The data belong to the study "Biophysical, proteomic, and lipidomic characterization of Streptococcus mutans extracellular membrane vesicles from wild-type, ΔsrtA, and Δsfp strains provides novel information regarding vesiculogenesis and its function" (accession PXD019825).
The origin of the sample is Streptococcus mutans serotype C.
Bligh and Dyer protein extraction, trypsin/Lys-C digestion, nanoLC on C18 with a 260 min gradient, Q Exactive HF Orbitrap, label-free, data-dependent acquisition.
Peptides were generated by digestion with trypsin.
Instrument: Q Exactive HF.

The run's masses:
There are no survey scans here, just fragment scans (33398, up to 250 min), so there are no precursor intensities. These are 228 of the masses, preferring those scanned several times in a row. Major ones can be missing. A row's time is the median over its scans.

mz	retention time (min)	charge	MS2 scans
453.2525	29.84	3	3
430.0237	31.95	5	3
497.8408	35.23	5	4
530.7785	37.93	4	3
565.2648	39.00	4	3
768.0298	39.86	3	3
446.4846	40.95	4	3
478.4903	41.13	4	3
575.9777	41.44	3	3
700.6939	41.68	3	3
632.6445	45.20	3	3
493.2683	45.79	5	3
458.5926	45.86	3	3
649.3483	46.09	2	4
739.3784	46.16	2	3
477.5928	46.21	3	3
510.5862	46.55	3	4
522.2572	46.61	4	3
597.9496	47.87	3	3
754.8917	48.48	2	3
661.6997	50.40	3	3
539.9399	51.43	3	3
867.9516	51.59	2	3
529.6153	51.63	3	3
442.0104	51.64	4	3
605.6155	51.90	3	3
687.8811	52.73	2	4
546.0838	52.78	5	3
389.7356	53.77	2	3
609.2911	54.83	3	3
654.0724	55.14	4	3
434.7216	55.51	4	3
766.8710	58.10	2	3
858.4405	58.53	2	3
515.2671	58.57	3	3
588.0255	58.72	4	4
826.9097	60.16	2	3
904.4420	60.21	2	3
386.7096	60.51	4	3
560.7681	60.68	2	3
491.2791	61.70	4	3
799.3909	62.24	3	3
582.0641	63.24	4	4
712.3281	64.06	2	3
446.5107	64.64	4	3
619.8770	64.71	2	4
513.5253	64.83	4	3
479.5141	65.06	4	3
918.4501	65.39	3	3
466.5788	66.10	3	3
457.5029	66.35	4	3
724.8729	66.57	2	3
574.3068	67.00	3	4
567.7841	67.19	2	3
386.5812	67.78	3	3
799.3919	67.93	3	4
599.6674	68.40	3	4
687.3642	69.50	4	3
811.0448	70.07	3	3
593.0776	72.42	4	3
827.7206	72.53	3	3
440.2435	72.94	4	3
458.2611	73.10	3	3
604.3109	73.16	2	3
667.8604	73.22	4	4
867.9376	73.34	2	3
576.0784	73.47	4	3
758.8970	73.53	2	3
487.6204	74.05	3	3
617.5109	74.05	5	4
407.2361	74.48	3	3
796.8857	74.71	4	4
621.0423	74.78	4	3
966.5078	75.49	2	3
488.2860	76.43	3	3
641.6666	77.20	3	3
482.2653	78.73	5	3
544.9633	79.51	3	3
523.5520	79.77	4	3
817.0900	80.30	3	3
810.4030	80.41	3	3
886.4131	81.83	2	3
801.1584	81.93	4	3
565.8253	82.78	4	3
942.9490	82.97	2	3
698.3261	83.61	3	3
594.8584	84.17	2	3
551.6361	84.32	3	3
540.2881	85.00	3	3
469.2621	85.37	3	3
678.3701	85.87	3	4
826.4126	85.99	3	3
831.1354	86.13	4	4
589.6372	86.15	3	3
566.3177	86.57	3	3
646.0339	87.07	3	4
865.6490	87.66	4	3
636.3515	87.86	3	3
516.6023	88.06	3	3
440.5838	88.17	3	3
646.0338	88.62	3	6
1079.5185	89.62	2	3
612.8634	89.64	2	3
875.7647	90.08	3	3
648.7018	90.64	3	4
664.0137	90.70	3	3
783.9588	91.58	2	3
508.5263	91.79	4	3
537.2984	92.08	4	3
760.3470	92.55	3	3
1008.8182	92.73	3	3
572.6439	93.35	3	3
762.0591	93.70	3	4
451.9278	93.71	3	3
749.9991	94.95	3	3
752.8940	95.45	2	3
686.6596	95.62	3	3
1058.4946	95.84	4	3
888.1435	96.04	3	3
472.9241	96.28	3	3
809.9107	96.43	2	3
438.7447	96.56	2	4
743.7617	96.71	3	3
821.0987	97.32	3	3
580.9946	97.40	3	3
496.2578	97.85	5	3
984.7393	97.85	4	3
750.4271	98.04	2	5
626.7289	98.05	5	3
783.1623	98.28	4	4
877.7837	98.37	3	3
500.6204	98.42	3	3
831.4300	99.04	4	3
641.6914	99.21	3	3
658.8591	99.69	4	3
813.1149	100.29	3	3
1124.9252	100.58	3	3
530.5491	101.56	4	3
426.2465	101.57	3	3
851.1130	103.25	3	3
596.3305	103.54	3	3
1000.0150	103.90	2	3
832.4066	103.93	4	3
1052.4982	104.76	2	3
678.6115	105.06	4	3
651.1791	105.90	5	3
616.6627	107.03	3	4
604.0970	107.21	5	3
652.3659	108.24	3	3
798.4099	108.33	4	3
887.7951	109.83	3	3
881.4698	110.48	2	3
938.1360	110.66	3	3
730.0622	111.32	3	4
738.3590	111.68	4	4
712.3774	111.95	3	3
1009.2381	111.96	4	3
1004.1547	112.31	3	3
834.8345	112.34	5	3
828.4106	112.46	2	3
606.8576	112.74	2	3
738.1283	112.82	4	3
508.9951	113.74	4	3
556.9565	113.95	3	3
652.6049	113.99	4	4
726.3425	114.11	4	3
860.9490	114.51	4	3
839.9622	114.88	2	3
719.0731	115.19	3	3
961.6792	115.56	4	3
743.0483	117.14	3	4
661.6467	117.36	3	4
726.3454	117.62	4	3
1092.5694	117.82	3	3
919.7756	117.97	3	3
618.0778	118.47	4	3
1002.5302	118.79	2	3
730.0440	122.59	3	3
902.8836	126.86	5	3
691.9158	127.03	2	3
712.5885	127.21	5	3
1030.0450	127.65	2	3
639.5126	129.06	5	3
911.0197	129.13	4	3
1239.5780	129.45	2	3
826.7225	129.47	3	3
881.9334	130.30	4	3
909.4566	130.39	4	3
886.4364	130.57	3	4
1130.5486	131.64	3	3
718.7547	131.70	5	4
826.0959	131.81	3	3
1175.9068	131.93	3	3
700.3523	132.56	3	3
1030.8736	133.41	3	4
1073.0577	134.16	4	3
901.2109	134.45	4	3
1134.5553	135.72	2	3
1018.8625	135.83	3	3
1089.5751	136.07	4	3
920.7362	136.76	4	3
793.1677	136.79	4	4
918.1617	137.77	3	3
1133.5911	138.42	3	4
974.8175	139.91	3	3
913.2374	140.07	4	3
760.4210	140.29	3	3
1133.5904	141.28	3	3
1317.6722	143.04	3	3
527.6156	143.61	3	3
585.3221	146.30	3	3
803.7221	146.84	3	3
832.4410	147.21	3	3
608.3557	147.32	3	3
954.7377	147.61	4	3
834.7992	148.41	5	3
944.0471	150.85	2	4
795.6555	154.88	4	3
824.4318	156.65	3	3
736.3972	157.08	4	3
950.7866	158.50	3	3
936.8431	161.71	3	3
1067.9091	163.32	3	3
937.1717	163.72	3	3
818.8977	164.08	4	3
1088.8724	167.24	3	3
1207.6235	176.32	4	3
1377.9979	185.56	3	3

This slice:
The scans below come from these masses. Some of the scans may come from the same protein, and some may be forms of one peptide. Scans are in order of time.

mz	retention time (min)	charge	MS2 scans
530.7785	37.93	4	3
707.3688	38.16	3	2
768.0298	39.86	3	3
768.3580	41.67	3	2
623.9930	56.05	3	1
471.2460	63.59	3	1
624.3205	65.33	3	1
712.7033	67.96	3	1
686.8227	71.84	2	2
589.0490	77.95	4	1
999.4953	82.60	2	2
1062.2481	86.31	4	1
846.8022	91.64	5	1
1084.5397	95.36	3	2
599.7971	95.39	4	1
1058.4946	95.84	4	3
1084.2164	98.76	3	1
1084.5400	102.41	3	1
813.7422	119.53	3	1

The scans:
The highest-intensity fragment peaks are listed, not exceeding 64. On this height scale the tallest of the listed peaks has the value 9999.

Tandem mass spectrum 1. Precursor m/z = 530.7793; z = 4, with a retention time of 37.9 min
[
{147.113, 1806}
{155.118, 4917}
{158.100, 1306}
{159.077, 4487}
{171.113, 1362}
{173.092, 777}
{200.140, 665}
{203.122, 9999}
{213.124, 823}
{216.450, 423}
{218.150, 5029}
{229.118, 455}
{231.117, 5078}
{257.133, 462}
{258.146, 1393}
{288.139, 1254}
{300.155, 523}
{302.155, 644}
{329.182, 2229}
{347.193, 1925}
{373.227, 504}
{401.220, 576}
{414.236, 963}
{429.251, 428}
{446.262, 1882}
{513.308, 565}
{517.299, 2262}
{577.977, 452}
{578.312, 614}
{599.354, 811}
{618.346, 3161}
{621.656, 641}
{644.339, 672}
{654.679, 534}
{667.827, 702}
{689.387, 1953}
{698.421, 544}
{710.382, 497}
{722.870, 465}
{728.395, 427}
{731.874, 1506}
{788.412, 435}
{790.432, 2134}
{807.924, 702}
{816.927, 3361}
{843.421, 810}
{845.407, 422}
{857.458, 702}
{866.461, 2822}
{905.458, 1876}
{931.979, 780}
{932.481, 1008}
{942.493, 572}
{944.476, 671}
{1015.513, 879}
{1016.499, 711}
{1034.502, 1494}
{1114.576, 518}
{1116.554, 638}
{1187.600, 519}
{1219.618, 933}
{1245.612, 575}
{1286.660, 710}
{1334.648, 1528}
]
Marked peaks: y_1+ +K = 147.113 | y_2+ +A = 218.150 | y_3+ +E = 347.193 | y_4+ +V = 446.262 | y_5+ +A = 517.299 | y_6+ +T = 618.346 | y_7+ +A = 689.387 | y_8+ +T = 790.432 | y_9+ +D = 905.458 | y_10+ +E = 1034.502 | y_12+ +GK = 1219.618 | y_13+ +D = 1334.648 | y_13++ = 667.827 | y_14++ +K = 731.874 | y_15++ +L = 788.412 | y_16++ +G = 816.927 | y_17++ +V = 866.461 | y_17+++ = 577.977 | y_18++ +M = 931.979 | y_18+++ = 621.656 | y_19+++ +V = 654.679 | b_2+ +SA = 159.077 | b_3+ +V = 258.146 | y_2-H2O+ = 200.140 | y_3-H2O+ = 329.182 | y_10-H2O+ = 1016.499 | y_14-H2O++ = 722.870 | y_16-H2O++ = 807.924 | y_17-H2O++ = 857.458 | int AV = 171.113 | int TA = 173.092 | int VM-CO = 203.122 | int VE = 229.118 | int VM = 231.117 | int MVG = 288.139 | int AVE = 300.155 | int AVM = 302.155 | int AVMV = 401.220 | int GLKD = 414.236 | y_17+++ 13C = 578.312 | y_18++ 13C = 932.481
Proposed peptide: SAVMVGLKDGKEDTATAVEAK (almost certain)
From: ABC transporter substrate-binding protein (IGS65_000420, A0AAX1K2I9)

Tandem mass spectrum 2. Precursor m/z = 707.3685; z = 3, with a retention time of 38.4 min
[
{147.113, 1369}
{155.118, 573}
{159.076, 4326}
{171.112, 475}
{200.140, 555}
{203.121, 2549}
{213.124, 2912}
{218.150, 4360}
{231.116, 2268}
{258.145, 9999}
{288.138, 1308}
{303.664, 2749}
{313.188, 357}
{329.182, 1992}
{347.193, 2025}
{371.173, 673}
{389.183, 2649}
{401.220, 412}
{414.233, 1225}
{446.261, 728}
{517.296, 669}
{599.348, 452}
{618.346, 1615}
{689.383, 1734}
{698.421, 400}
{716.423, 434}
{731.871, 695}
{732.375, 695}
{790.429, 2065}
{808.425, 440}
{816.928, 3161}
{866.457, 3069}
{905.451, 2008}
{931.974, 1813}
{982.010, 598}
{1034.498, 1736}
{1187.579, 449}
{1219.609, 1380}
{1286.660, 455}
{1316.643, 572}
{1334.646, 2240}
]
The same neutral mass as scan 1, in a different charge state and at about the same time. The peaks in common include scan 1's y_9+, y_10+, y_12+, y_13+, y_14++, y_16++, y_17++ and y_18++.
Marked peaks: y_1+ +K = 147.113 | y_2+ +A = 218.150 | y_3+ +E = 347.193 | y_4+ +V = 446.261 | y_5+ +A = 517.296 | y_6+ +T = 618.346 | y_7+ +A = 689.383 | y_8+ +T = 790.429 | y_9+ +D = 905.451 | y_10+ +E = 1034.498 | y_12+ +GK = 1219.609 | y_13+ +D = 1334.646 | y_14++ +K = 731.871 | y_16++ +GL = 816.928 | y_17++ +V = 866.457 | y_18++ +M = 931.974 | b_2+ +SA = 159.076 | b_3+ +V = 258.145 | b_4+ +M = 389.183 | y_2-H2O+ = 200.140 | y_3-H2O+ = 329.182 | y_13-H2O+ = 1316.643 | b_4-H2O+ = 371.173 | int AV = 171.112 | int VM-CO = 203.121 | int VM = 231.116 | int MVG = 288.138 | int AVMV = 401.220 | int GLKD = 414.233 | y_14++ 13C = 732.375
Proposed peptide: SAVMVGLKDGKEDTATAVEAK (almost certain)
From: ABC transporter substrate-binding protein (IGS65_000420, A0AAX1K2I9)

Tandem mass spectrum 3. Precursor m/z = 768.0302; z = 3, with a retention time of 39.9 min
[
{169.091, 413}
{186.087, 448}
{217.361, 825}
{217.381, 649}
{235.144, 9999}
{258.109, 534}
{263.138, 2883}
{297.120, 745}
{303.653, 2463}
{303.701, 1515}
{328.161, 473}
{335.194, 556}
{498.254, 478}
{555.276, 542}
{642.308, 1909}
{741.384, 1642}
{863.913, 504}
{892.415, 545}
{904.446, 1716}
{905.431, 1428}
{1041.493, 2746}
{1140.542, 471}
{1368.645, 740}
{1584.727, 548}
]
Marked peaks: y_3+ +STK = 335.194 | y_4+ +Y = 498.254 | y_5+ +G = 555.276 | y_6+ +S = 642.308 | y_7+ +V = 741.384 | y_8+ +Y = 904.446 | y_9+ +H = 1041.493 | y_12+ +NNV = 1368.645 | b_2+ +YV = 263.138 | a_2+ = 235.144 | int AN = 186.087 | int EGA = 258.109 | int NNV = 328.161
Proposed peptide: YVEGAGAANTNNVHYVSGYSTK (highly likely)
From: ABC transporter substrate-binding protein (IGS65_000420, A0AAX1K2I9)

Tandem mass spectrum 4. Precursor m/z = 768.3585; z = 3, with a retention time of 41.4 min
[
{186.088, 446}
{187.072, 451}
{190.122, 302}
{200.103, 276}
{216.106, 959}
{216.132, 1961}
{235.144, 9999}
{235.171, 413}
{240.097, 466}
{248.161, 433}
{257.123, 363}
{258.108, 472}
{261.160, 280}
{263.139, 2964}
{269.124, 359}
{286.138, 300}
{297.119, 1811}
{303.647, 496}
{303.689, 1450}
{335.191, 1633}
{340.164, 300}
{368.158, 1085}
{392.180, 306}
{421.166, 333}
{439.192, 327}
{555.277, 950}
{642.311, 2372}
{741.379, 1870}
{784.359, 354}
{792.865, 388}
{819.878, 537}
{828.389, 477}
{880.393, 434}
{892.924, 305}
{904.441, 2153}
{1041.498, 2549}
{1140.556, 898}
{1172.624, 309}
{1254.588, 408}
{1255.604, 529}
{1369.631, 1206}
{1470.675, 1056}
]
Compared with scan 3, the neutral mass is about 0.98 Da heavier. Shared peaks include that scan's b_2+, y_3+, y_5+, y_6+, y_7+, y_8+ and y_9+. Moved by the same mass: that scan's y_12+ to 1369.631.
Marked peaks: y_2+ +TK = 248.161 | y_3+ +S = 335.191 | y_5+ +GY = 555.277 | y_6+ +S = 642.311 | y_7+ +V = 741.379 | y_8+ +Y = 904.441 | y_9+ +H = 1041.498 | y_10+ +V = 1140.556 | y_11+ +N(+0.98) = 1255.604 | y_12+ +N = 1369.631 | y_13+ +T = 1470.675 | y_14++ +N = 792.865 | y_15++ +A = 828.389 | b_2+ +YV = 263.139 | b_3+ +E = 392.180 | y_14-NH3++ = 784.359 | y_15-NH3++ = 819.878 | a_2+ = 235.144 | int AN = 186.088 | int EG = 187.072 | int AGA = 200.103 | int EGA-H2O = 240.097 | int AAN = 257.123 | int EGA = 258.108 | int VEG = 286.138
Proposed peptide: YVEGAGAANTNN(+0.98)VHYVSGYSTK (more likely than not) / YVEGAGAANTN(+0.98)NVHYVSGYSTK (less likely)
The peaks do not settle the modification site.
From: ABC transporter substrate-binding protein (IGS65_000420, A0AAX1K2I9)

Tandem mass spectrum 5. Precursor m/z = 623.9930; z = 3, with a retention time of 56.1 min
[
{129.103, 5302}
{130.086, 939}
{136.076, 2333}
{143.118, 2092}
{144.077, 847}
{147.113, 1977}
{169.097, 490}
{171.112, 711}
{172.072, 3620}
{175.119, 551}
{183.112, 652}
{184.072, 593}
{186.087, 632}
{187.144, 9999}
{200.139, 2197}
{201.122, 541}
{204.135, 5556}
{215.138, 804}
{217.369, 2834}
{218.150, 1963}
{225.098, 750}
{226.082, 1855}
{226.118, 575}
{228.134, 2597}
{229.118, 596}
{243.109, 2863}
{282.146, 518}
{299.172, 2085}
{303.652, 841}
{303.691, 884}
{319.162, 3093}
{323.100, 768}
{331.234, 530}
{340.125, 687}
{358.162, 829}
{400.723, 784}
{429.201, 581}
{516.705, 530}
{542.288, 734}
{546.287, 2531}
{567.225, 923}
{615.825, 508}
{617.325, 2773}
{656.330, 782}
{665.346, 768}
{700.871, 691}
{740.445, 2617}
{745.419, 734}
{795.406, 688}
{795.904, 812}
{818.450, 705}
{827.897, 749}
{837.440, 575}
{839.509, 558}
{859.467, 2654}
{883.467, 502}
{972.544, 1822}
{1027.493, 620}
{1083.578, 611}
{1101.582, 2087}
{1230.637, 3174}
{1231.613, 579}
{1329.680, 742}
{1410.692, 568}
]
Marked peaks: y_1+ +K = 147.113 | y_2+ +G = 204.135 | y_3+ +D = 319.162 | y_6+ +GGI = 546.287 | y_7+ +A = 617.325 | y_8+ +K = 745.419 | y_9+ +N = 859.467 | y_10+ +I = 972.544 | y_11+ +E = 1101.582 | y_12+ +E = 1230.637 | y_12++ = 615.825 | y_13+ +V = 1329.680 | y_13++ = 665.346 | y_14++ +A = 700.871 | b_2+ +NG = 172.072 | b_3+ +A = 243.109 | y_1-H2O+ = 129.103 | y_1-NH3+ = 130.086 | y_11-H2O+ = 1083.578 | y_11-H2O++ = 542.288 | b_3-H2O+ = 225.098 | b_3-NH3+ = 226.082 | b_4-NH3+ = 340.125 | a_2+ = 144.077 | int AV-CO = 143.118 | int AV = 171.112 | int AN = 186.087 | int KA = 200.139 | int VE-CO = 201.122 | int NL = 228.134 | int VE = 229.118 | int ANL = 299.172 | int VEE = 358.162 | int AVEE = 429.201
Proposed peptide: NGANLAVEEINKAGGIDGK (almost certain)
From: ABC transporter substrate-binding protein (IGS65_000420, A0AAX1K2I9)

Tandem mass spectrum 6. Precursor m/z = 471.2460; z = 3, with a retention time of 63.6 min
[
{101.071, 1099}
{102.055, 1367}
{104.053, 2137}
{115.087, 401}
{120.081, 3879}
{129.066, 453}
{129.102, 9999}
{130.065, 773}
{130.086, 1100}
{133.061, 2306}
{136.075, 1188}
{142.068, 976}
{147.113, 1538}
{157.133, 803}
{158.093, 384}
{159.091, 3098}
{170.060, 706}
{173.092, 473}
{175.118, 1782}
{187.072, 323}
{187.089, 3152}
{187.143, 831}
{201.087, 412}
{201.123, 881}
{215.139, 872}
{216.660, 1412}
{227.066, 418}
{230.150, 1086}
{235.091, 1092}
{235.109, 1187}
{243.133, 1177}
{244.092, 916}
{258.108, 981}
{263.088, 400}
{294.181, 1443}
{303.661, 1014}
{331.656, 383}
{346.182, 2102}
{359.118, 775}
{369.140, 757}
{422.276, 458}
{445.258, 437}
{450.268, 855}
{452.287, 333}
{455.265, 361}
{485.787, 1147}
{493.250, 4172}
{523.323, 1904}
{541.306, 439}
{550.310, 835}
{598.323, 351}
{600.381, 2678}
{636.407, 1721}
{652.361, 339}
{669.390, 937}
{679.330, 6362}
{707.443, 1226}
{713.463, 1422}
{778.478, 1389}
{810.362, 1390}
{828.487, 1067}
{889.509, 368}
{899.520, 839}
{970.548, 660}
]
Marked peaks: y_1+ +K = 147.113 | y_2+ +F = 294.181 | y_3+ +K = 422.276 | y_4+ +T = 523.323 | y_5+ +L = 636.407 | y_6+ +A = 707.443 | y_7+ +A = 778.478 | b_2+ +DQ = 244.092 | b_3+ +D = 359.118 | y_1-H2O+ = 129.102 | y_1-NH3+ = 130.086 | y_8-NH3+ = 889.509 | y_8-NH3++ = 445.258 | b_2-NH3+ = 227.066 | imm. Q = 101.071 | imm. F = 120.081
Proposed peptide: DQDFQAALTKFK (almost certain)
From: ABC transporter substrate-binding protein (IGS65_000420, A0AAX1K2I9)
Likely interfering peptide: VKLEQALEAADIKPSIR, charge 4, m/z 471.03; its peaks: y_1+ = 175.118 | y_5+ = 600.381 | b_6+ = 669.390 | y_6+ = 713.463 | y_7+ = 828.487

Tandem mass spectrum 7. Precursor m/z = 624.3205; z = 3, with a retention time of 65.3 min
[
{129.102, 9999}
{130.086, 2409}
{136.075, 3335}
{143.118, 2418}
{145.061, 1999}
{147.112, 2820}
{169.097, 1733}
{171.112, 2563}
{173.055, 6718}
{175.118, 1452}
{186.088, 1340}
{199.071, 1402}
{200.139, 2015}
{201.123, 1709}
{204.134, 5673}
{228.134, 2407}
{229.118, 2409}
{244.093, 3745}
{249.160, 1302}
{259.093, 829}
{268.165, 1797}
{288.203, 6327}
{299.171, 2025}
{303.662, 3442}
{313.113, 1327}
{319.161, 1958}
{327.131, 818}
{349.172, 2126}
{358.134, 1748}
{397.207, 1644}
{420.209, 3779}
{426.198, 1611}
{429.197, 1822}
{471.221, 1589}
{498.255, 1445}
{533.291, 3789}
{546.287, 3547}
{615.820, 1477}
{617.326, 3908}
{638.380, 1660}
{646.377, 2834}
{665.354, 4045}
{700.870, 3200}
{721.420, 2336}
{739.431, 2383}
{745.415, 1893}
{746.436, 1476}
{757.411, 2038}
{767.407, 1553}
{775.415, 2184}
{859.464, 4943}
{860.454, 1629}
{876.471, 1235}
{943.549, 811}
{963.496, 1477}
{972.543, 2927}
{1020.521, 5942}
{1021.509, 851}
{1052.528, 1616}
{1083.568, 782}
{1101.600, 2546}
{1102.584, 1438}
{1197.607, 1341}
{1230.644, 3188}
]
Compared with scan 5, this peptide measures about 0.98 Da heavier. Recurring here: scan 5's y_8+, y_9+, y_10+, y_11+, y_12+, y_12++, y_13++ and y_14++. Shifted by that mass: that scan's b_2+ to 173.055, b_3+ to 244.093.
Marked peaks: y_1+ +K = 147.112 | y_2+ +G = 204.134 | y_3+ +D = 319.161 | y_6+ +GGI = 546.287 | y_7+ +A = 617.326 | y_8+ +K = 745.415 | y_9+ +N = 859.464 | y_10+ +I = 972.543 | y_11+ +E = 1101.600 | y_12+ +E = 1230.644 | y_12++ = 615.820 | y_13++ +V = 665.354 | y_14++ +A = 700.870 | y_15++ +L = 757.411 | b_2+ +N(+0.98)G = 173.055 | b_3+ +A = 244.093 | b_4+ +N = 358.134 | b_5+ +L = 471.221 | y_1-H2O+ = 129.102 | y_1-NH3+ = 130.086 | y_11-H2O+ = 1083.568 | a_2+ = 145.061 | int AGG = 186.088 | int GGI = 228.134 | int ANL = 299.171 | int AVEE = 429.197
Proposed peptide: N(+0.98)GANLAVEEINKAGGIDGK (highly likely)
From: ABC transporter substrate-binding protein (IGS65_000420, A0AAX1K2I9)

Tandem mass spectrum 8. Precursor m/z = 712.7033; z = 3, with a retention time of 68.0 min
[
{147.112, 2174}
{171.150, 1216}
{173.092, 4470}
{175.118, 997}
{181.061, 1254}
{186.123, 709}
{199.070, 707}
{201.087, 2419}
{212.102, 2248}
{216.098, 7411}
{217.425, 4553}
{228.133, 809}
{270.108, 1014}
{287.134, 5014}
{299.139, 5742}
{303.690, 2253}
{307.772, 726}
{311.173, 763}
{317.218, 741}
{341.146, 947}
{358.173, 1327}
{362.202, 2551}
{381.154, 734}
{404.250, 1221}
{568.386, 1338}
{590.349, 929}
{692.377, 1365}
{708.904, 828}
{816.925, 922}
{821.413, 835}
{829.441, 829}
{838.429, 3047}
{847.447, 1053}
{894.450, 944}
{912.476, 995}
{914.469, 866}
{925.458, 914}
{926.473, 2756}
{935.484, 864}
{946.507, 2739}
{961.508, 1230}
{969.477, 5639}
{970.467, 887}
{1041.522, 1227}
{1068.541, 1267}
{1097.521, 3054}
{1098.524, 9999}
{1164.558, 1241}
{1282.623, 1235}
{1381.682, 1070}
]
Marked peaks: y_1+ +K = 147.112 | y_3+ +GI = 317.218 | y_4+ +S = 404.250 | y_6+ +SV = 590.349 | y_8+ +QE = 847.447 | y_9+ +V = 946.507 | b_2+ +SQ = 216.098 | b_3+ +A = 287.134 | b_4+ +A = 358.173 | y_8-H2O+ = 829.441 | b_2-NH3+ = 199.070 | b_3-NH3+ = 270.108 | b_4-NH3+ = 341.146 | p++ = 1068.541
Proposed peptide: SQAAFSELNNKVQESVSGIK (highly likely)
From: ATP-binding cassette domain-containing protein (IGS65_005305, A0AAX1K0N9)

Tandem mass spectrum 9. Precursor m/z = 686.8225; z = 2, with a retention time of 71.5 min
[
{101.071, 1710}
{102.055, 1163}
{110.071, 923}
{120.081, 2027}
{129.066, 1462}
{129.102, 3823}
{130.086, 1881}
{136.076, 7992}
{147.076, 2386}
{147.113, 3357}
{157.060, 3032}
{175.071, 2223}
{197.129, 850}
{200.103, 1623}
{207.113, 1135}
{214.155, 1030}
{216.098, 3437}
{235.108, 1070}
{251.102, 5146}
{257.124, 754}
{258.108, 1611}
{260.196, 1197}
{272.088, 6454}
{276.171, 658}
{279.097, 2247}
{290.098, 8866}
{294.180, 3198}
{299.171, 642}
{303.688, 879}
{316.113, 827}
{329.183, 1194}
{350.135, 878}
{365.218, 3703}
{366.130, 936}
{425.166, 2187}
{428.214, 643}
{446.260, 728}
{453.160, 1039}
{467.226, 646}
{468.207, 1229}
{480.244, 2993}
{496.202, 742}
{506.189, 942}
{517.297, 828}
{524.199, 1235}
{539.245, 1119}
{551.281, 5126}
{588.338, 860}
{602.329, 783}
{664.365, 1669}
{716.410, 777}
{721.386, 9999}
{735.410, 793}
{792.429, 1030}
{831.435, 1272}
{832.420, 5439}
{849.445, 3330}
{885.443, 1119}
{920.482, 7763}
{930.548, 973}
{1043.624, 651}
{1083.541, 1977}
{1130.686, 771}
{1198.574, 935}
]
Marked peaks: y_1+ +K = 147.113 | y_2+ +F = 294.180 | y_3+ +A = 365.218 | y_4+ +D = 480.244 | y_5+ +A = 551.281 | y_6+ +I = 664.365 | y_7+ +G = 721.386 | y_8+ +Q = 849.445 | y_9+ +A = 920.482 | y_10+ +Y = 1083.541 | y_11+ +D = 1198.574 | b_2+ +SS = 175.071 | b_3+ +D = 290.098 | b_4+ +Y = 453.160 | b_5+ +A = 524.199 | y_1-H2O+ = 129.102 | y_1-NH3+ = 130.086 | y_2-H2O+ = 276.171 | y_8-H2O+ = 831.435 | y_8-NH3+ = 832.420 | b_2-H2O+ = 157.060 | b_3-H2O+ = 272.088 | b_5-H2O+ = 506.189 | a_2+ = 147.076 | a_4+ = 425.166 | a_5+ = 496.202 | int AQ = 200.103 | int YA-CO = 207.113 | int YA = 235.108 | int DY-CO = 251.102 | int AQG = 257.124 | int ADA = 258.108 | int DY = 279.097 | int QGI = 299.171 | int DYA = 350.135 | int SDY = 366.130 | imm. Q = 101.071 | imm. F = 120.081 | imm. Y = 136.076
Proposed peptide: SSDYAQGIADAFK (almost certain)
From: ABC transporter substrate-binding protein (IGS65_000420, A0AAX1K2I9)

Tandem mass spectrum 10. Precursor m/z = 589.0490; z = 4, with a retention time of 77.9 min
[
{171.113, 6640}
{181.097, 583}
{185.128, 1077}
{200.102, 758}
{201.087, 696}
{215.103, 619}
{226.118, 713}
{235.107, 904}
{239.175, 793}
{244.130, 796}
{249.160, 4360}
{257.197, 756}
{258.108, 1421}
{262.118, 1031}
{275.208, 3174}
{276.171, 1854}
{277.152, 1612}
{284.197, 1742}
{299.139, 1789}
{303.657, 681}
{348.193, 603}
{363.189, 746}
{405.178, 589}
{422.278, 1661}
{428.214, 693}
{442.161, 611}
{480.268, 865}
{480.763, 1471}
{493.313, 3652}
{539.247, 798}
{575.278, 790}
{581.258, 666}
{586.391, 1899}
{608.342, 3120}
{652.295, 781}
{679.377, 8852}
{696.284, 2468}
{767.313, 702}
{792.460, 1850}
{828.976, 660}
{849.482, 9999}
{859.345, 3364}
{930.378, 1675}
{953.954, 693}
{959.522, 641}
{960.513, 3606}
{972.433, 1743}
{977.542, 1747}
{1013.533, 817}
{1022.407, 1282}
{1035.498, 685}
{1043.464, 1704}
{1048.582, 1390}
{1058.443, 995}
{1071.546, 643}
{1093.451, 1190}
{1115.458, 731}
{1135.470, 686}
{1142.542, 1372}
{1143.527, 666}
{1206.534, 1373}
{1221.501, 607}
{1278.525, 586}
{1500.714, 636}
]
Marked peaks: y_2+ +KK = 275.208 | y_3+ +F = 422.278 | y_4+ +A = 493.313 | y_5+ +D = 608.342 | y_6+ +A = 679.377 | y_7+ +I = 792.460 | y_8+ +G = 849.482 | y_9+ +Q = 977.542 | y_10+ +A = 1048.582 | y_17++ = 953.954 | y_18++ +Y = 1035.498 | b_2+ +VA = 171.113 | b_3+ +L = 284.197 | b_10+ = 1142.542 | y_2-H2O+ = 257.197 | y_9-H2O+ = 959.522 | y_9-NH3+ = 960.513 | y_9-H2O++ = 480.268 | y_9-NH3++ = 480.763 | int AL = 185.128 | int AQ = 200.102 | int YA = 235.107 | int DK = 244.130 | int LY-CO = 249.160 | int ADA = 258.108 | int FK = 276.171 | int LY = 277.152 | int ALY = 348.193 | int ADAF = 405.178 | int YYD = 442.161
Proposed peptide: VALYYDKSSDYAQGIADAFKK (almost certain)
From: ABC transporter substrate-binding protein (IGS65_000420, A0AAX1K2I9)

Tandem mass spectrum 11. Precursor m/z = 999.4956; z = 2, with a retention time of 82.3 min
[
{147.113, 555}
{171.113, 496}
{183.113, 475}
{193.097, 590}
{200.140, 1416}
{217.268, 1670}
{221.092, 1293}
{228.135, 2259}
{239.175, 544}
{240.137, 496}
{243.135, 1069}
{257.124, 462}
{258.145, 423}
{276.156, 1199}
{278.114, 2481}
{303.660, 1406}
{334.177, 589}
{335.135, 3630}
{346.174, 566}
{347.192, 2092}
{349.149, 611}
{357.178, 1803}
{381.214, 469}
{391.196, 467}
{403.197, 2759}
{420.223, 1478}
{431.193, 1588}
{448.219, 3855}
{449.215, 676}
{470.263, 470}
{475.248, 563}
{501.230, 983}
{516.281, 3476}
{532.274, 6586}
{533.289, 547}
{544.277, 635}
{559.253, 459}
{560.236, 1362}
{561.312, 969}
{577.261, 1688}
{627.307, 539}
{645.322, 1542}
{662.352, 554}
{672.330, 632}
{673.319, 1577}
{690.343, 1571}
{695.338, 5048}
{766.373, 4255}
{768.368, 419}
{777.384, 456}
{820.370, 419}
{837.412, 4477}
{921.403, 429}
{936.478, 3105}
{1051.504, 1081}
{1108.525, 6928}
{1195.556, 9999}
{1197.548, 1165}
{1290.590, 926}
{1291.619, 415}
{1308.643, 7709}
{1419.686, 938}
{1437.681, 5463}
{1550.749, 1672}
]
Marked peaks: y_1+ +K = 147.113 | y_2+ +E = 276.156 | y_3+ +A = 347.192 | y_4+ +Q = 475.248 | y_5+ +G = 532.274 | y_6+ +Y = 695.338 | y_7+ +A = 766.373 | y_8+ +A = 837.412 | y_9+ +V = 936.478 | y_10+ +D = 1051.504 | y_11+ +G = 1108.525 | y_12+ +S = 1195.556 | y_13+ +L = 1308.643 | y_14+ +E = 1437.681 | y_15+ +L = 1550.749 | b_2+ +IG = 171.113 | b_3+ +Y = 334.177 | b_4+ +N = 448.219 | b_6+ +LE = 690.343 | y_2-H2O+ = 258.145 | y_13-NH3+ = 1291.619 | y_14-H2O+ = 1419.686 | b_4-NH3+ = 431.193 | b_5-NH3+ = 544.277 | b_6-H2O+ = 672.330 | b_6-NH3+ = 673.319 | a_4+ = 420.223 | a_6+ = 662.352 | int GY-CO = 193.097 | int NL-CO = 200.140 | int GY = 221.092 | int NL = 228.135 | int LE = 243.135 | int GQA = 257.124 | int YN = 278.114 | int GYN = 335.135 | int YGQ = 349.149 | int NLE = 357.178 | int YNL = 391.196 | int NLEL = 470.263
Proposed peptide: IGYNLELSGDVAAYGQAEK (almost certain)
From: ABC transporter substrate-binding protein (IGS65_000420, A0AAX1K2I9)

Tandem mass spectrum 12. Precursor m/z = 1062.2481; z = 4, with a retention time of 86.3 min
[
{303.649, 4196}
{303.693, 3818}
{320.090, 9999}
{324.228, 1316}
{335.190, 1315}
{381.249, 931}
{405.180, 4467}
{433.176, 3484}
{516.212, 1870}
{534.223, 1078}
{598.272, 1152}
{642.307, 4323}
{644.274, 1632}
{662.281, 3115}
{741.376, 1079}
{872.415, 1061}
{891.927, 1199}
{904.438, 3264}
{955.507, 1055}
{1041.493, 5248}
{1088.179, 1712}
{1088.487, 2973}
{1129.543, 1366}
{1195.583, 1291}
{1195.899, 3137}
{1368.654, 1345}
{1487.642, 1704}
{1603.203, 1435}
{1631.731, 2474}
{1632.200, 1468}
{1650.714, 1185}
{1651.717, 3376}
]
Compared with scan 3, this peptide measures about 1943.89 Da heavier. Shared peaks include scan 3's y_3+, y_6+, y_7+, y_8+, y_9+ and y_12+.
Marked peaks: y_3+ +STK = 335.190 | y_6+ +SGY = 642.307 | y_7+ +V = 741.376 | y_8+ +Y = 904.438 | y_9+ +H = 1041.493 | y_12+ +NNV = 1368.654 | y_17++ = 891.927 | y_34+++ = 1195.583 | b_3+ +DM(+15.99)G = 320.090 | b_4+ +L = 433.176 | b_5+ +T = 534.223 | b_6+ +Q = 662.281 | b_8+ +PI = 872.415 | b_5-H2O+ = 516.212 | b_6-H2O+ = 644.274 | a_4+ = 405.180 | int PIL = 324.228 | int PILG = 381.249
Proposed peptide: DM(+15.99)GLTQPILGPDGFNDEKYVEGAGAANTNNVHYVSGYSTK (highly likely)
From: ABC transporter substrate-binding protein (IGS65_000420, A0AAX1K2I9)

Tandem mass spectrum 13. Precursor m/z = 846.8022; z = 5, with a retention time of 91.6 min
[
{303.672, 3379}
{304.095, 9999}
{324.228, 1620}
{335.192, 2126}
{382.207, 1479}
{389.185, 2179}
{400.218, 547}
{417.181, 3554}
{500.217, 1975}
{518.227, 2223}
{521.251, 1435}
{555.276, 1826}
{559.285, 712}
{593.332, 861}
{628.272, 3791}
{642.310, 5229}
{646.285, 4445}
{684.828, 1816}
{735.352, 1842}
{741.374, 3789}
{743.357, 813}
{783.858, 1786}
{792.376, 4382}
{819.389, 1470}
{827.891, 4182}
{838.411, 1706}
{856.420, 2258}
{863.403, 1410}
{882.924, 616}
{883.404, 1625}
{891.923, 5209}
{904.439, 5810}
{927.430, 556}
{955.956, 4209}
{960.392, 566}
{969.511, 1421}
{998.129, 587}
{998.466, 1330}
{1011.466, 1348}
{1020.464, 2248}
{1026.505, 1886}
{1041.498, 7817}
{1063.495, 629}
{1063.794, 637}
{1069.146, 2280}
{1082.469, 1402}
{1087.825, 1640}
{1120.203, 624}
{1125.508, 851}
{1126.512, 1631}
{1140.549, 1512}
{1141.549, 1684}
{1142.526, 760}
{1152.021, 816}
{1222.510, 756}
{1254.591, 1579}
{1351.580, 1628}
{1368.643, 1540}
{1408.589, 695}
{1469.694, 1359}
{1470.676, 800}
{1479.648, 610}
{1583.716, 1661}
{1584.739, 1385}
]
Against scan 12, this peptide measures about 15.99 Da lighter. Recurring here: that scan's y_3+, y_6+, y_7+, y_8+, y_9+, y_12+ and y_17++. Shifted by that mass: that scan's b_3+ to 304.095, b_4+ to 417.181, b_5+ to 518.227, b_6+ to 646.285, b_8+ to 856.420.
Marked peaks: y_3+ +STK = 335.192 | y_5+ +GY = 555.276 | y_6+ +S = 642.310 | y_7+ +V = 741.374 | y_8+ +Y = 904.439 | y_9+ +H = 1041.498 | y_9++ = 521.251 | y_10+ +V = 1140.549 | y_11+ +N = 1254.591 | y_12+ +N = 1368.643 | y_12++ = 684.828 | y_13+ +T = 1469.694 | y_13++ = 735.352 | y_14+ +N = 1583.716 | y_14++ = 792.376 | y_15++ +A = 827.891 | y_16++ +A = 863.403 | y_17++ +G = 891.923 | y_18++ +A = 927.430 | y_19++ +G = 955.956 | y_20++ +E = 1020.464 | y_28+++ = 998.129 | y_31+++ +GPD = 1087.825 | y_32+++ +L = 1125.508 | b_3+ +DMG = 304.095 | b_4+ +L = 417.181 | b_5+ +T = 518.227 | b_6+ +Q = 646.285 | b_8+ +PI = 856.420 | b_9+ +L = 969.511 | y_14-NH3++ = 783.858 | y_15-NH3++ = 819.389 | y_17-H2O++ = 882.924 | y_17-NH3++ = 883.404 | y_20-H2O++ = 1011.466 | y_22-H2O++ = 1142.526 | b_5-H2O+ = 500.217 | b_6-H2O+ = 628.272 | b_8-H2O+ = 838.411 | b_21-NH3++ = 1152.021 | a_4+ = 389.185 | int PIL = 324.228 | int GLTQ = 400.218 | int PILGPD = 593.332 | y_28+++ 13C = 998.466 | y_10+ 13C = 1141.549
Proposed peptide: DMGLTQPILGPDGFNDEKYVEGAGAANTNNVHYVSGYSTK (almost certain)
From: ABC transporter substrate-binding protein (IGS65_000420, A0AAX1K2I9)

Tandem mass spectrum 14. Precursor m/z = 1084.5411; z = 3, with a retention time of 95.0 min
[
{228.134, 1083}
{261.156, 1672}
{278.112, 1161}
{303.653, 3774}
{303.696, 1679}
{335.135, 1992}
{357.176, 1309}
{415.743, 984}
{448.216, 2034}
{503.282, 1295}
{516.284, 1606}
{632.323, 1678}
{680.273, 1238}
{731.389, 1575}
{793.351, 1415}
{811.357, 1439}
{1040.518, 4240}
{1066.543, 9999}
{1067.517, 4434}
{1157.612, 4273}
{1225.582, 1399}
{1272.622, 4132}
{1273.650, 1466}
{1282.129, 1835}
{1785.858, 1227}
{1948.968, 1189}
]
Marked peaks: y_2+ +NK = 261.156 | y_4+ +EI = 503.282 | y_5+ +E = 632.323 | y_6+ +V = 731.389 | y_11+ = 1157.612 | y_12+ +N(+0.98) = 1272.622 | y_18+ = 1948.968 | b_4+ = 448.216 | b_24++ = 1225.582 | b_21-H2O++ = 1067.517 | int GYN = 335.135 | int NLE = 357.176
Proposed peptide: IGYNLELSGDVAAYGQAEKN(+0.98)GANLAVEEINK (highly likely)
From: ABC transporter substrate-binding protein (IGS65_000420, A0AAX1K2I9)

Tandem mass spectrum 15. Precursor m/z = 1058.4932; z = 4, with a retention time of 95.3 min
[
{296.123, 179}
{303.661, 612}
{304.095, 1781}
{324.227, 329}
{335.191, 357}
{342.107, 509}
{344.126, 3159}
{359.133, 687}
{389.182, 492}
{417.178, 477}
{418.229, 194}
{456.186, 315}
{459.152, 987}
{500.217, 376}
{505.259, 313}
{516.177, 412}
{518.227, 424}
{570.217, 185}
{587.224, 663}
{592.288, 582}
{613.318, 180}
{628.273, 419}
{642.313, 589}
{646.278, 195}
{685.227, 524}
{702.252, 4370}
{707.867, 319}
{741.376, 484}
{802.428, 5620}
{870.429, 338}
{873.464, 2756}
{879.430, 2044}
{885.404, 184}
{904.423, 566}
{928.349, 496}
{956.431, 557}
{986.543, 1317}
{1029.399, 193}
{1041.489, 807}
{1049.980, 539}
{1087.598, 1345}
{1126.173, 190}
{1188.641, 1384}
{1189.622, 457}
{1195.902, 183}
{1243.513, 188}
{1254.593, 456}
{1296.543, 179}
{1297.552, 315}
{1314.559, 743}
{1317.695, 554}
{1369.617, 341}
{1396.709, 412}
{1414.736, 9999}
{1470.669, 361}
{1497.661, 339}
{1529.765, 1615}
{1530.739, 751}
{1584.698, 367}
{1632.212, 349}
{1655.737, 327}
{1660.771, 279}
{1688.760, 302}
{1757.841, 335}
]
Compared with scan 13, the neutral mass is about 0.97 Da heavier. The peaks in common include that scan's b_5+, b_6+, y_3+, y_6+, y_7+, y_8+, y_9+ and y_11+. Shifted by that mass, divided by the ion's charge: that scan's y_12+ to 1369.617, y_13+ to 1470.669, y_14+ to 1584.698, y_19++ to 956.431.
Marked peaks: y_3+ +STK = 335.191 | y_6+ +SGY = 642.313 | y_7+ +V = 741.376 | y_8+ +Y = 904.423 | y_9+ +H = 1041.489 | y_11+ +NV = 1254.593 | y_12+ +N(+0.98) = 1369.617 | y_13+ +T = 1470.669 | y_14+ +N = 1584.698 | y_15+ +A = 1655.737 | y_19++ = 956.431 | y_34+++ = 1195.902 | b_3+ +DMG = 304.095 | b_4+ +L = 417.178 | b_5+ +T = 518.227 | b_6+ +Q = 646.278 | b_5-H2O+ = 500.217 | b_6-H2O+ = 628.273 | a_4+ = 389.182
Proposed peptide: DMGLTQPILGPDGFNDEKYVEGAGAANTN(+0.98)NVHYVSGYSTK (more likely than not) / DMGLTQPILGPDGFNDEKYVEGAGAANTNN(+0.98)VHYVSGYSTK (less likely)
The peaks do not settle the modification site.
From: ABC transporter substrate-binding protein (IGS65_000420, A0AAX1K2I9)

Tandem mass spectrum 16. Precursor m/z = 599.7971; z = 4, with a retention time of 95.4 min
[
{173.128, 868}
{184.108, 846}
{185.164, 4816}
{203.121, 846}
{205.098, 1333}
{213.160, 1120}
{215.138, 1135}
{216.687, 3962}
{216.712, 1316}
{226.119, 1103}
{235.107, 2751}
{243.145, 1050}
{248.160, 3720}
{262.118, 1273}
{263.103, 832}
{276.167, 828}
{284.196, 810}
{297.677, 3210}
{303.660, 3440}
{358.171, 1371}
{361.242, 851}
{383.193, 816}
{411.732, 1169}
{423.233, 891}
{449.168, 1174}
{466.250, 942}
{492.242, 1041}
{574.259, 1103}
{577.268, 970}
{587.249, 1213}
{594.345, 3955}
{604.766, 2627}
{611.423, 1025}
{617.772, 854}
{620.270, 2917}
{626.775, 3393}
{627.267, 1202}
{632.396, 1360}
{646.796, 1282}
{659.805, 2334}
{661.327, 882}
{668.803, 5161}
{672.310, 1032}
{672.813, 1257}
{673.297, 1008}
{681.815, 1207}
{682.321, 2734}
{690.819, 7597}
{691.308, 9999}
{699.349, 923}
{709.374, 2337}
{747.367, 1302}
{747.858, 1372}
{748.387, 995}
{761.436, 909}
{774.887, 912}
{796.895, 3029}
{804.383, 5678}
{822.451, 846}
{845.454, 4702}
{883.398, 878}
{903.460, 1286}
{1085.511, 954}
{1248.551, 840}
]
Marked peaks: y_2+ +TK = 248.160 | y_3+ +I = 361.242 | y_6+ +TGL = 632.396 | y_12++ = 690.819 | y_13++ +I = 747.367 | y_14++ +V = 796.895 | b_2+ +NK = 243.145 | b_3+ +D = 358.171 | b_5+ +FD = 620.270 | b_6+ +A = 691.308 | b_7+ +I = 804.383 | b_8+ +V = 903.460 | y_8-NH3+ = 883.398 | y_12-H2O++ = 681.815 | y_12-NH3++ = 682.321 | b_2-NH3+ = 226.119 | b_6-H2O+ = 673.297 | int AIV = 284.196 | int DFDA = 449.168
Proposed peptide: NKDFDAIVIPGYYTETGLITK + a calcium ion in place of two protons (+37.947 Da) (site open) (highly likely)
From: ABC transporter substrate-binding protein (IGS65_000420, A0AAX1K2I9)

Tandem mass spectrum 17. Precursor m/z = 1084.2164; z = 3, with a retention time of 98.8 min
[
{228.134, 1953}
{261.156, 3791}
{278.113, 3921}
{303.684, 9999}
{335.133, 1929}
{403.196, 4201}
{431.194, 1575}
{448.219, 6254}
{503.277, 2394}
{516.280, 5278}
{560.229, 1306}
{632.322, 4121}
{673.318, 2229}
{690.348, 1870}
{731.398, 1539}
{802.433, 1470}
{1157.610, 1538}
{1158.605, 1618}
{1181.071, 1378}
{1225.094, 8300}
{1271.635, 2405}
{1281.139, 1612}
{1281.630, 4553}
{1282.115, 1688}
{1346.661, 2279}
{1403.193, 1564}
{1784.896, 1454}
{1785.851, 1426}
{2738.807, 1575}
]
Against scan 14, this peptide measures about 0.97 Da lighter. Shared peaks include that scan's b_4+, y_2+, y_4+, y_5+, y_6+ and y_11+. Shifted by that mass, divided by the ion's charge: that scan's b_24++ to 1225.094, y_12+ to 1271.635.
Marked peaks: y_2+ +NK = 261.156 | y_4+ +EI = 503.277 | y_5+ +E = 632.322 | y_6+ +V = 731.398 | y_7+ +A = 802.433 | y_11+ = 1157.610 | y_12+ +N = 1271.635 | y_17+ = 1784.896 | y_23++ = 1181.071 | y_25++ +LS = 1281.139 | b_4+ = 448.219 | b_6+ +LE = 690.348 | b_24++ = 1225.094 | b_4-NH3+ = 431.194 | b_6-NH3+ = 673.318 | int NL = 228.134 | int YN = 278.113 | int GYN = 335.133 | y_11+ 13C = 1158.605 | y_25++ 13C = 1281.630
Proposed peptide: IGYNLELSGDVAAYGQAEKNGANLAVEEINK (highly likely)
From: ABC transporter substrate-binding protein (IGS65_000420, A0AAX1K2I9)

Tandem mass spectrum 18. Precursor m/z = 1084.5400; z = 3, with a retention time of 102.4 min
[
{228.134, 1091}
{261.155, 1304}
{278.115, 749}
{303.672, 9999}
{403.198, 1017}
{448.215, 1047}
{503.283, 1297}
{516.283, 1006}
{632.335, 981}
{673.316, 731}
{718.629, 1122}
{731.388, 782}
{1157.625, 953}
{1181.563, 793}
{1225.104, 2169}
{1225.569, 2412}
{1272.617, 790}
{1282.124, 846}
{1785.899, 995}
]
Same precursor as scan 14, but 7 min later. The peaks in common include scan 14's b_4+, y_2+, y_4+, y_5+, y_6+ and y_11+.
Marked peaks: y_2+ +NK = 261.155 | y_4+ +EI = 503.283 | y_5+ +E = 632.335 | y_6+ +V = 731.388 | y_11+ = 1157.625 | y_17+ = 1785.899 | y_23++ = 1181.563 | y_24++ +S = 1225.104 | b_4+ = 448.215 | y_25-H2O++ = 1272.617 | b_6-NH3+ = 673.316
Proposed peptide: IGYNLELSGDVAAYGQAEKN(+0.98)GANLAVEEINK (more likely than not) / IGYNLELSGDVAAYGQ(+0.98)AEKNGANLAVEEINK (less likely)
The peaks do not settle the modification site.
From: ABC transporter substrate-binding protein (IGS65_000420, A0AAX1K2I9)

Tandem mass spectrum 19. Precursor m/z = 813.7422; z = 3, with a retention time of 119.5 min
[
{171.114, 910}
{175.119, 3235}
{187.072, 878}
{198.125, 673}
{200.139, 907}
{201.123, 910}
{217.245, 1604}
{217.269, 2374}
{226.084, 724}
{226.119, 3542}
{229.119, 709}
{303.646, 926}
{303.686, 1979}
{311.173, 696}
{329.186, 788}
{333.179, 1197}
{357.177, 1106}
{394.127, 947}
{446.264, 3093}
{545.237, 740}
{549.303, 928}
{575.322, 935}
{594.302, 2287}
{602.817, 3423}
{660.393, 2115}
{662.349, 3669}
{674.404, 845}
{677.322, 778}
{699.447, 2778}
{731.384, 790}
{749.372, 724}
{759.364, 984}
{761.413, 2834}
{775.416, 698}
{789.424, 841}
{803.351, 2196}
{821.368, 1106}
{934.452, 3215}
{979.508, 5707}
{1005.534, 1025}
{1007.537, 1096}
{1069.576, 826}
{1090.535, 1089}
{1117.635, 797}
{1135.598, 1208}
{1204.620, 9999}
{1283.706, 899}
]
Marked peaks: y_3+ +GEK = 333.179 | y_4+ +I = 446.264 | y_6+ +TI = 660.393 | y_7+ +D = 775.416 | y_9+ +GF = 979.508 | y_11+ +PQ = 1204.620 | y_11++ = 602.817 | b_2+ +LS = 201.123 | b_3+ +Q = 329.186 | b_7+ = 821.368 | b_8+ +I = 934.452 | y_10-NH3+ = 1090.535 | y_11-NH3++ = 594.302 | b_3-H2O+ = 311.173 | b_7-H2O+ = 803.351 | int VA = 171.114 | int GE = 187.072 | int PQ-CO = 198.125 | int PQ = 226.119 | int DI = 229.119 | int YDD = 394.127 | int PQGFD = 545.237
Proposed peptide: LSQVYDDIVAMPQGFDTIIGEK (highly likely)
From: ATP-binding cassette domain-containing protein (IGS65_005305, A0AAX1K0N9)
Likely interfering peptide: YGNKDVAYYNLEMLVSATLDR, charge 3, m/z 812.40; its peaks: y_1+ = 175.119 | y_6+ = 662.349 | b_6+ = 677.322 | y_7+ = 761.413 | y_9+ = 1005.534

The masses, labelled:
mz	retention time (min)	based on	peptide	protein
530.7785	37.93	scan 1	SAVMVGLKDGKEDTATAVEAK	ABC transporter substrate-binding protein (A0AAX1K2I9)
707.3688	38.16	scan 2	SAVMVGLKDGKEDTATAVEAK	ABC transporter substrate-binding protein (A0AAX1K2I9)
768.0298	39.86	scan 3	YVEGAGAANTNNVHYVSGYSTK	ABC transporter substrate-binding protein (A0AAX1K2I9)
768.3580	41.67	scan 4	YVEGAGAANTNN(+0.98)VHYVSGYSTK (site uncertain)	ABC transporter substrate-binding protein (A0AAX1K2I9)
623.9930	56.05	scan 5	NGANLAVEEINKAGGIDGK	ABC transporter substrate-binding protein (A0AAX1K2I9)
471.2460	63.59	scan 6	DQDFQAALTKFK	ABC transporter substrate-binding protein (A0AAX1K2I9)
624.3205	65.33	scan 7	N(+0.98)GANLAVEEINKAGGIDGK	ABC transporter substrate-binding protein (A0AAX1K2I9)
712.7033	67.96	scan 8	SQAAFSELNNKVQESVSGIK	ATP-binding cassette domain-containing protein (A0AAX1K0N9)
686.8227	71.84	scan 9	SSDYAQGIADAFK	ABC transporter substrate-binding protein (A0AAX1K2I9)
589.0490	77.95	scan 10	VALYYDKSSDYAQGIADAFKK	ABC transporter substrate-binding protein (A0AAX1K2I9)
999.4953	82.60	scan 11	IGYNLELSGDVAAYGQAEK	ABC transporter substrate-binding protein (A0AAX1K2I9)
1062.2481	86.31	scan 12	DM(+15.99)GLTQPILGPDGFNDEKYVEGAGAANTNNVHYVSGYSTK	ABC transporter substrate-binding protein (A0AAX1K2I9)
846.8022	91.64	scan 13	DMGLTQPILGPDGFNDEKYVEGAGAANTNNVHYVSGYSTK	ABC transporter substrate-binding protein (A0AAX1K2I9)
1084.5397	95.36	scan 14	IGYNLELSGDVAAYGQAEKN(+0.98)GANLAVEEINK	ABC transporter substrate-binding protein (A0AAX1K2I9)
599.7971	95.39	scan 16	NKDFDAIVIPGYYTETGLITK with a calcium ion in place of two protons (+37.947 Da); the site is not settled	ABC transporter substrate-binding protein (A0AAX1K2I9)
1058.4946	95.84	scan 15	DMGLTQPILGPDGFNDEKYVEGAGAANTN(+0.98)NVHYVSGYSTK (site uncertain)	ABC transporter substrate-binding protein (A0AAX1K2I9)
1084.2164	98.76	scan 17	IGYNLELSGDVAAYGQAEKNGANLAVEEINK	ABC transporter substrate-binding protein (A0AAX1K2I9)
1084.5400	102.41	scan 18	IGYNLELSGDVAAYGQAEKN(+0.98)GANLAVEEINK (site uncertain)	ABC transporter substrate-binding protein (A0AAX1K2I9)
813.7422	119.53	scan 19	LSQVYDDIVAMPQGFDTIIGEK	ATP-binding cassette domain-containing protein (A0AAX1K0N9)

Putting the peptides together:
- Scans 1, 2, 3, 4, 5, 6, 7, 9, 10, 11, 12, 13, 14, 15, 16, 17 and 18: 10 peptides of ABC transporter substrate-binding protein (IGS65_000420, A0AAX1K2I9). These scans cover residues 42-79, 182-202, 218-250, 254-293 and 370-390 of its 390 residues.
- Scans 8 and 19: 2 peptides of ATP-binding cassette domain-containing protein (IGS65_005305, A0AAX1K0N9). These scans cover residues 195-214 and 453-474 of its 587 residues.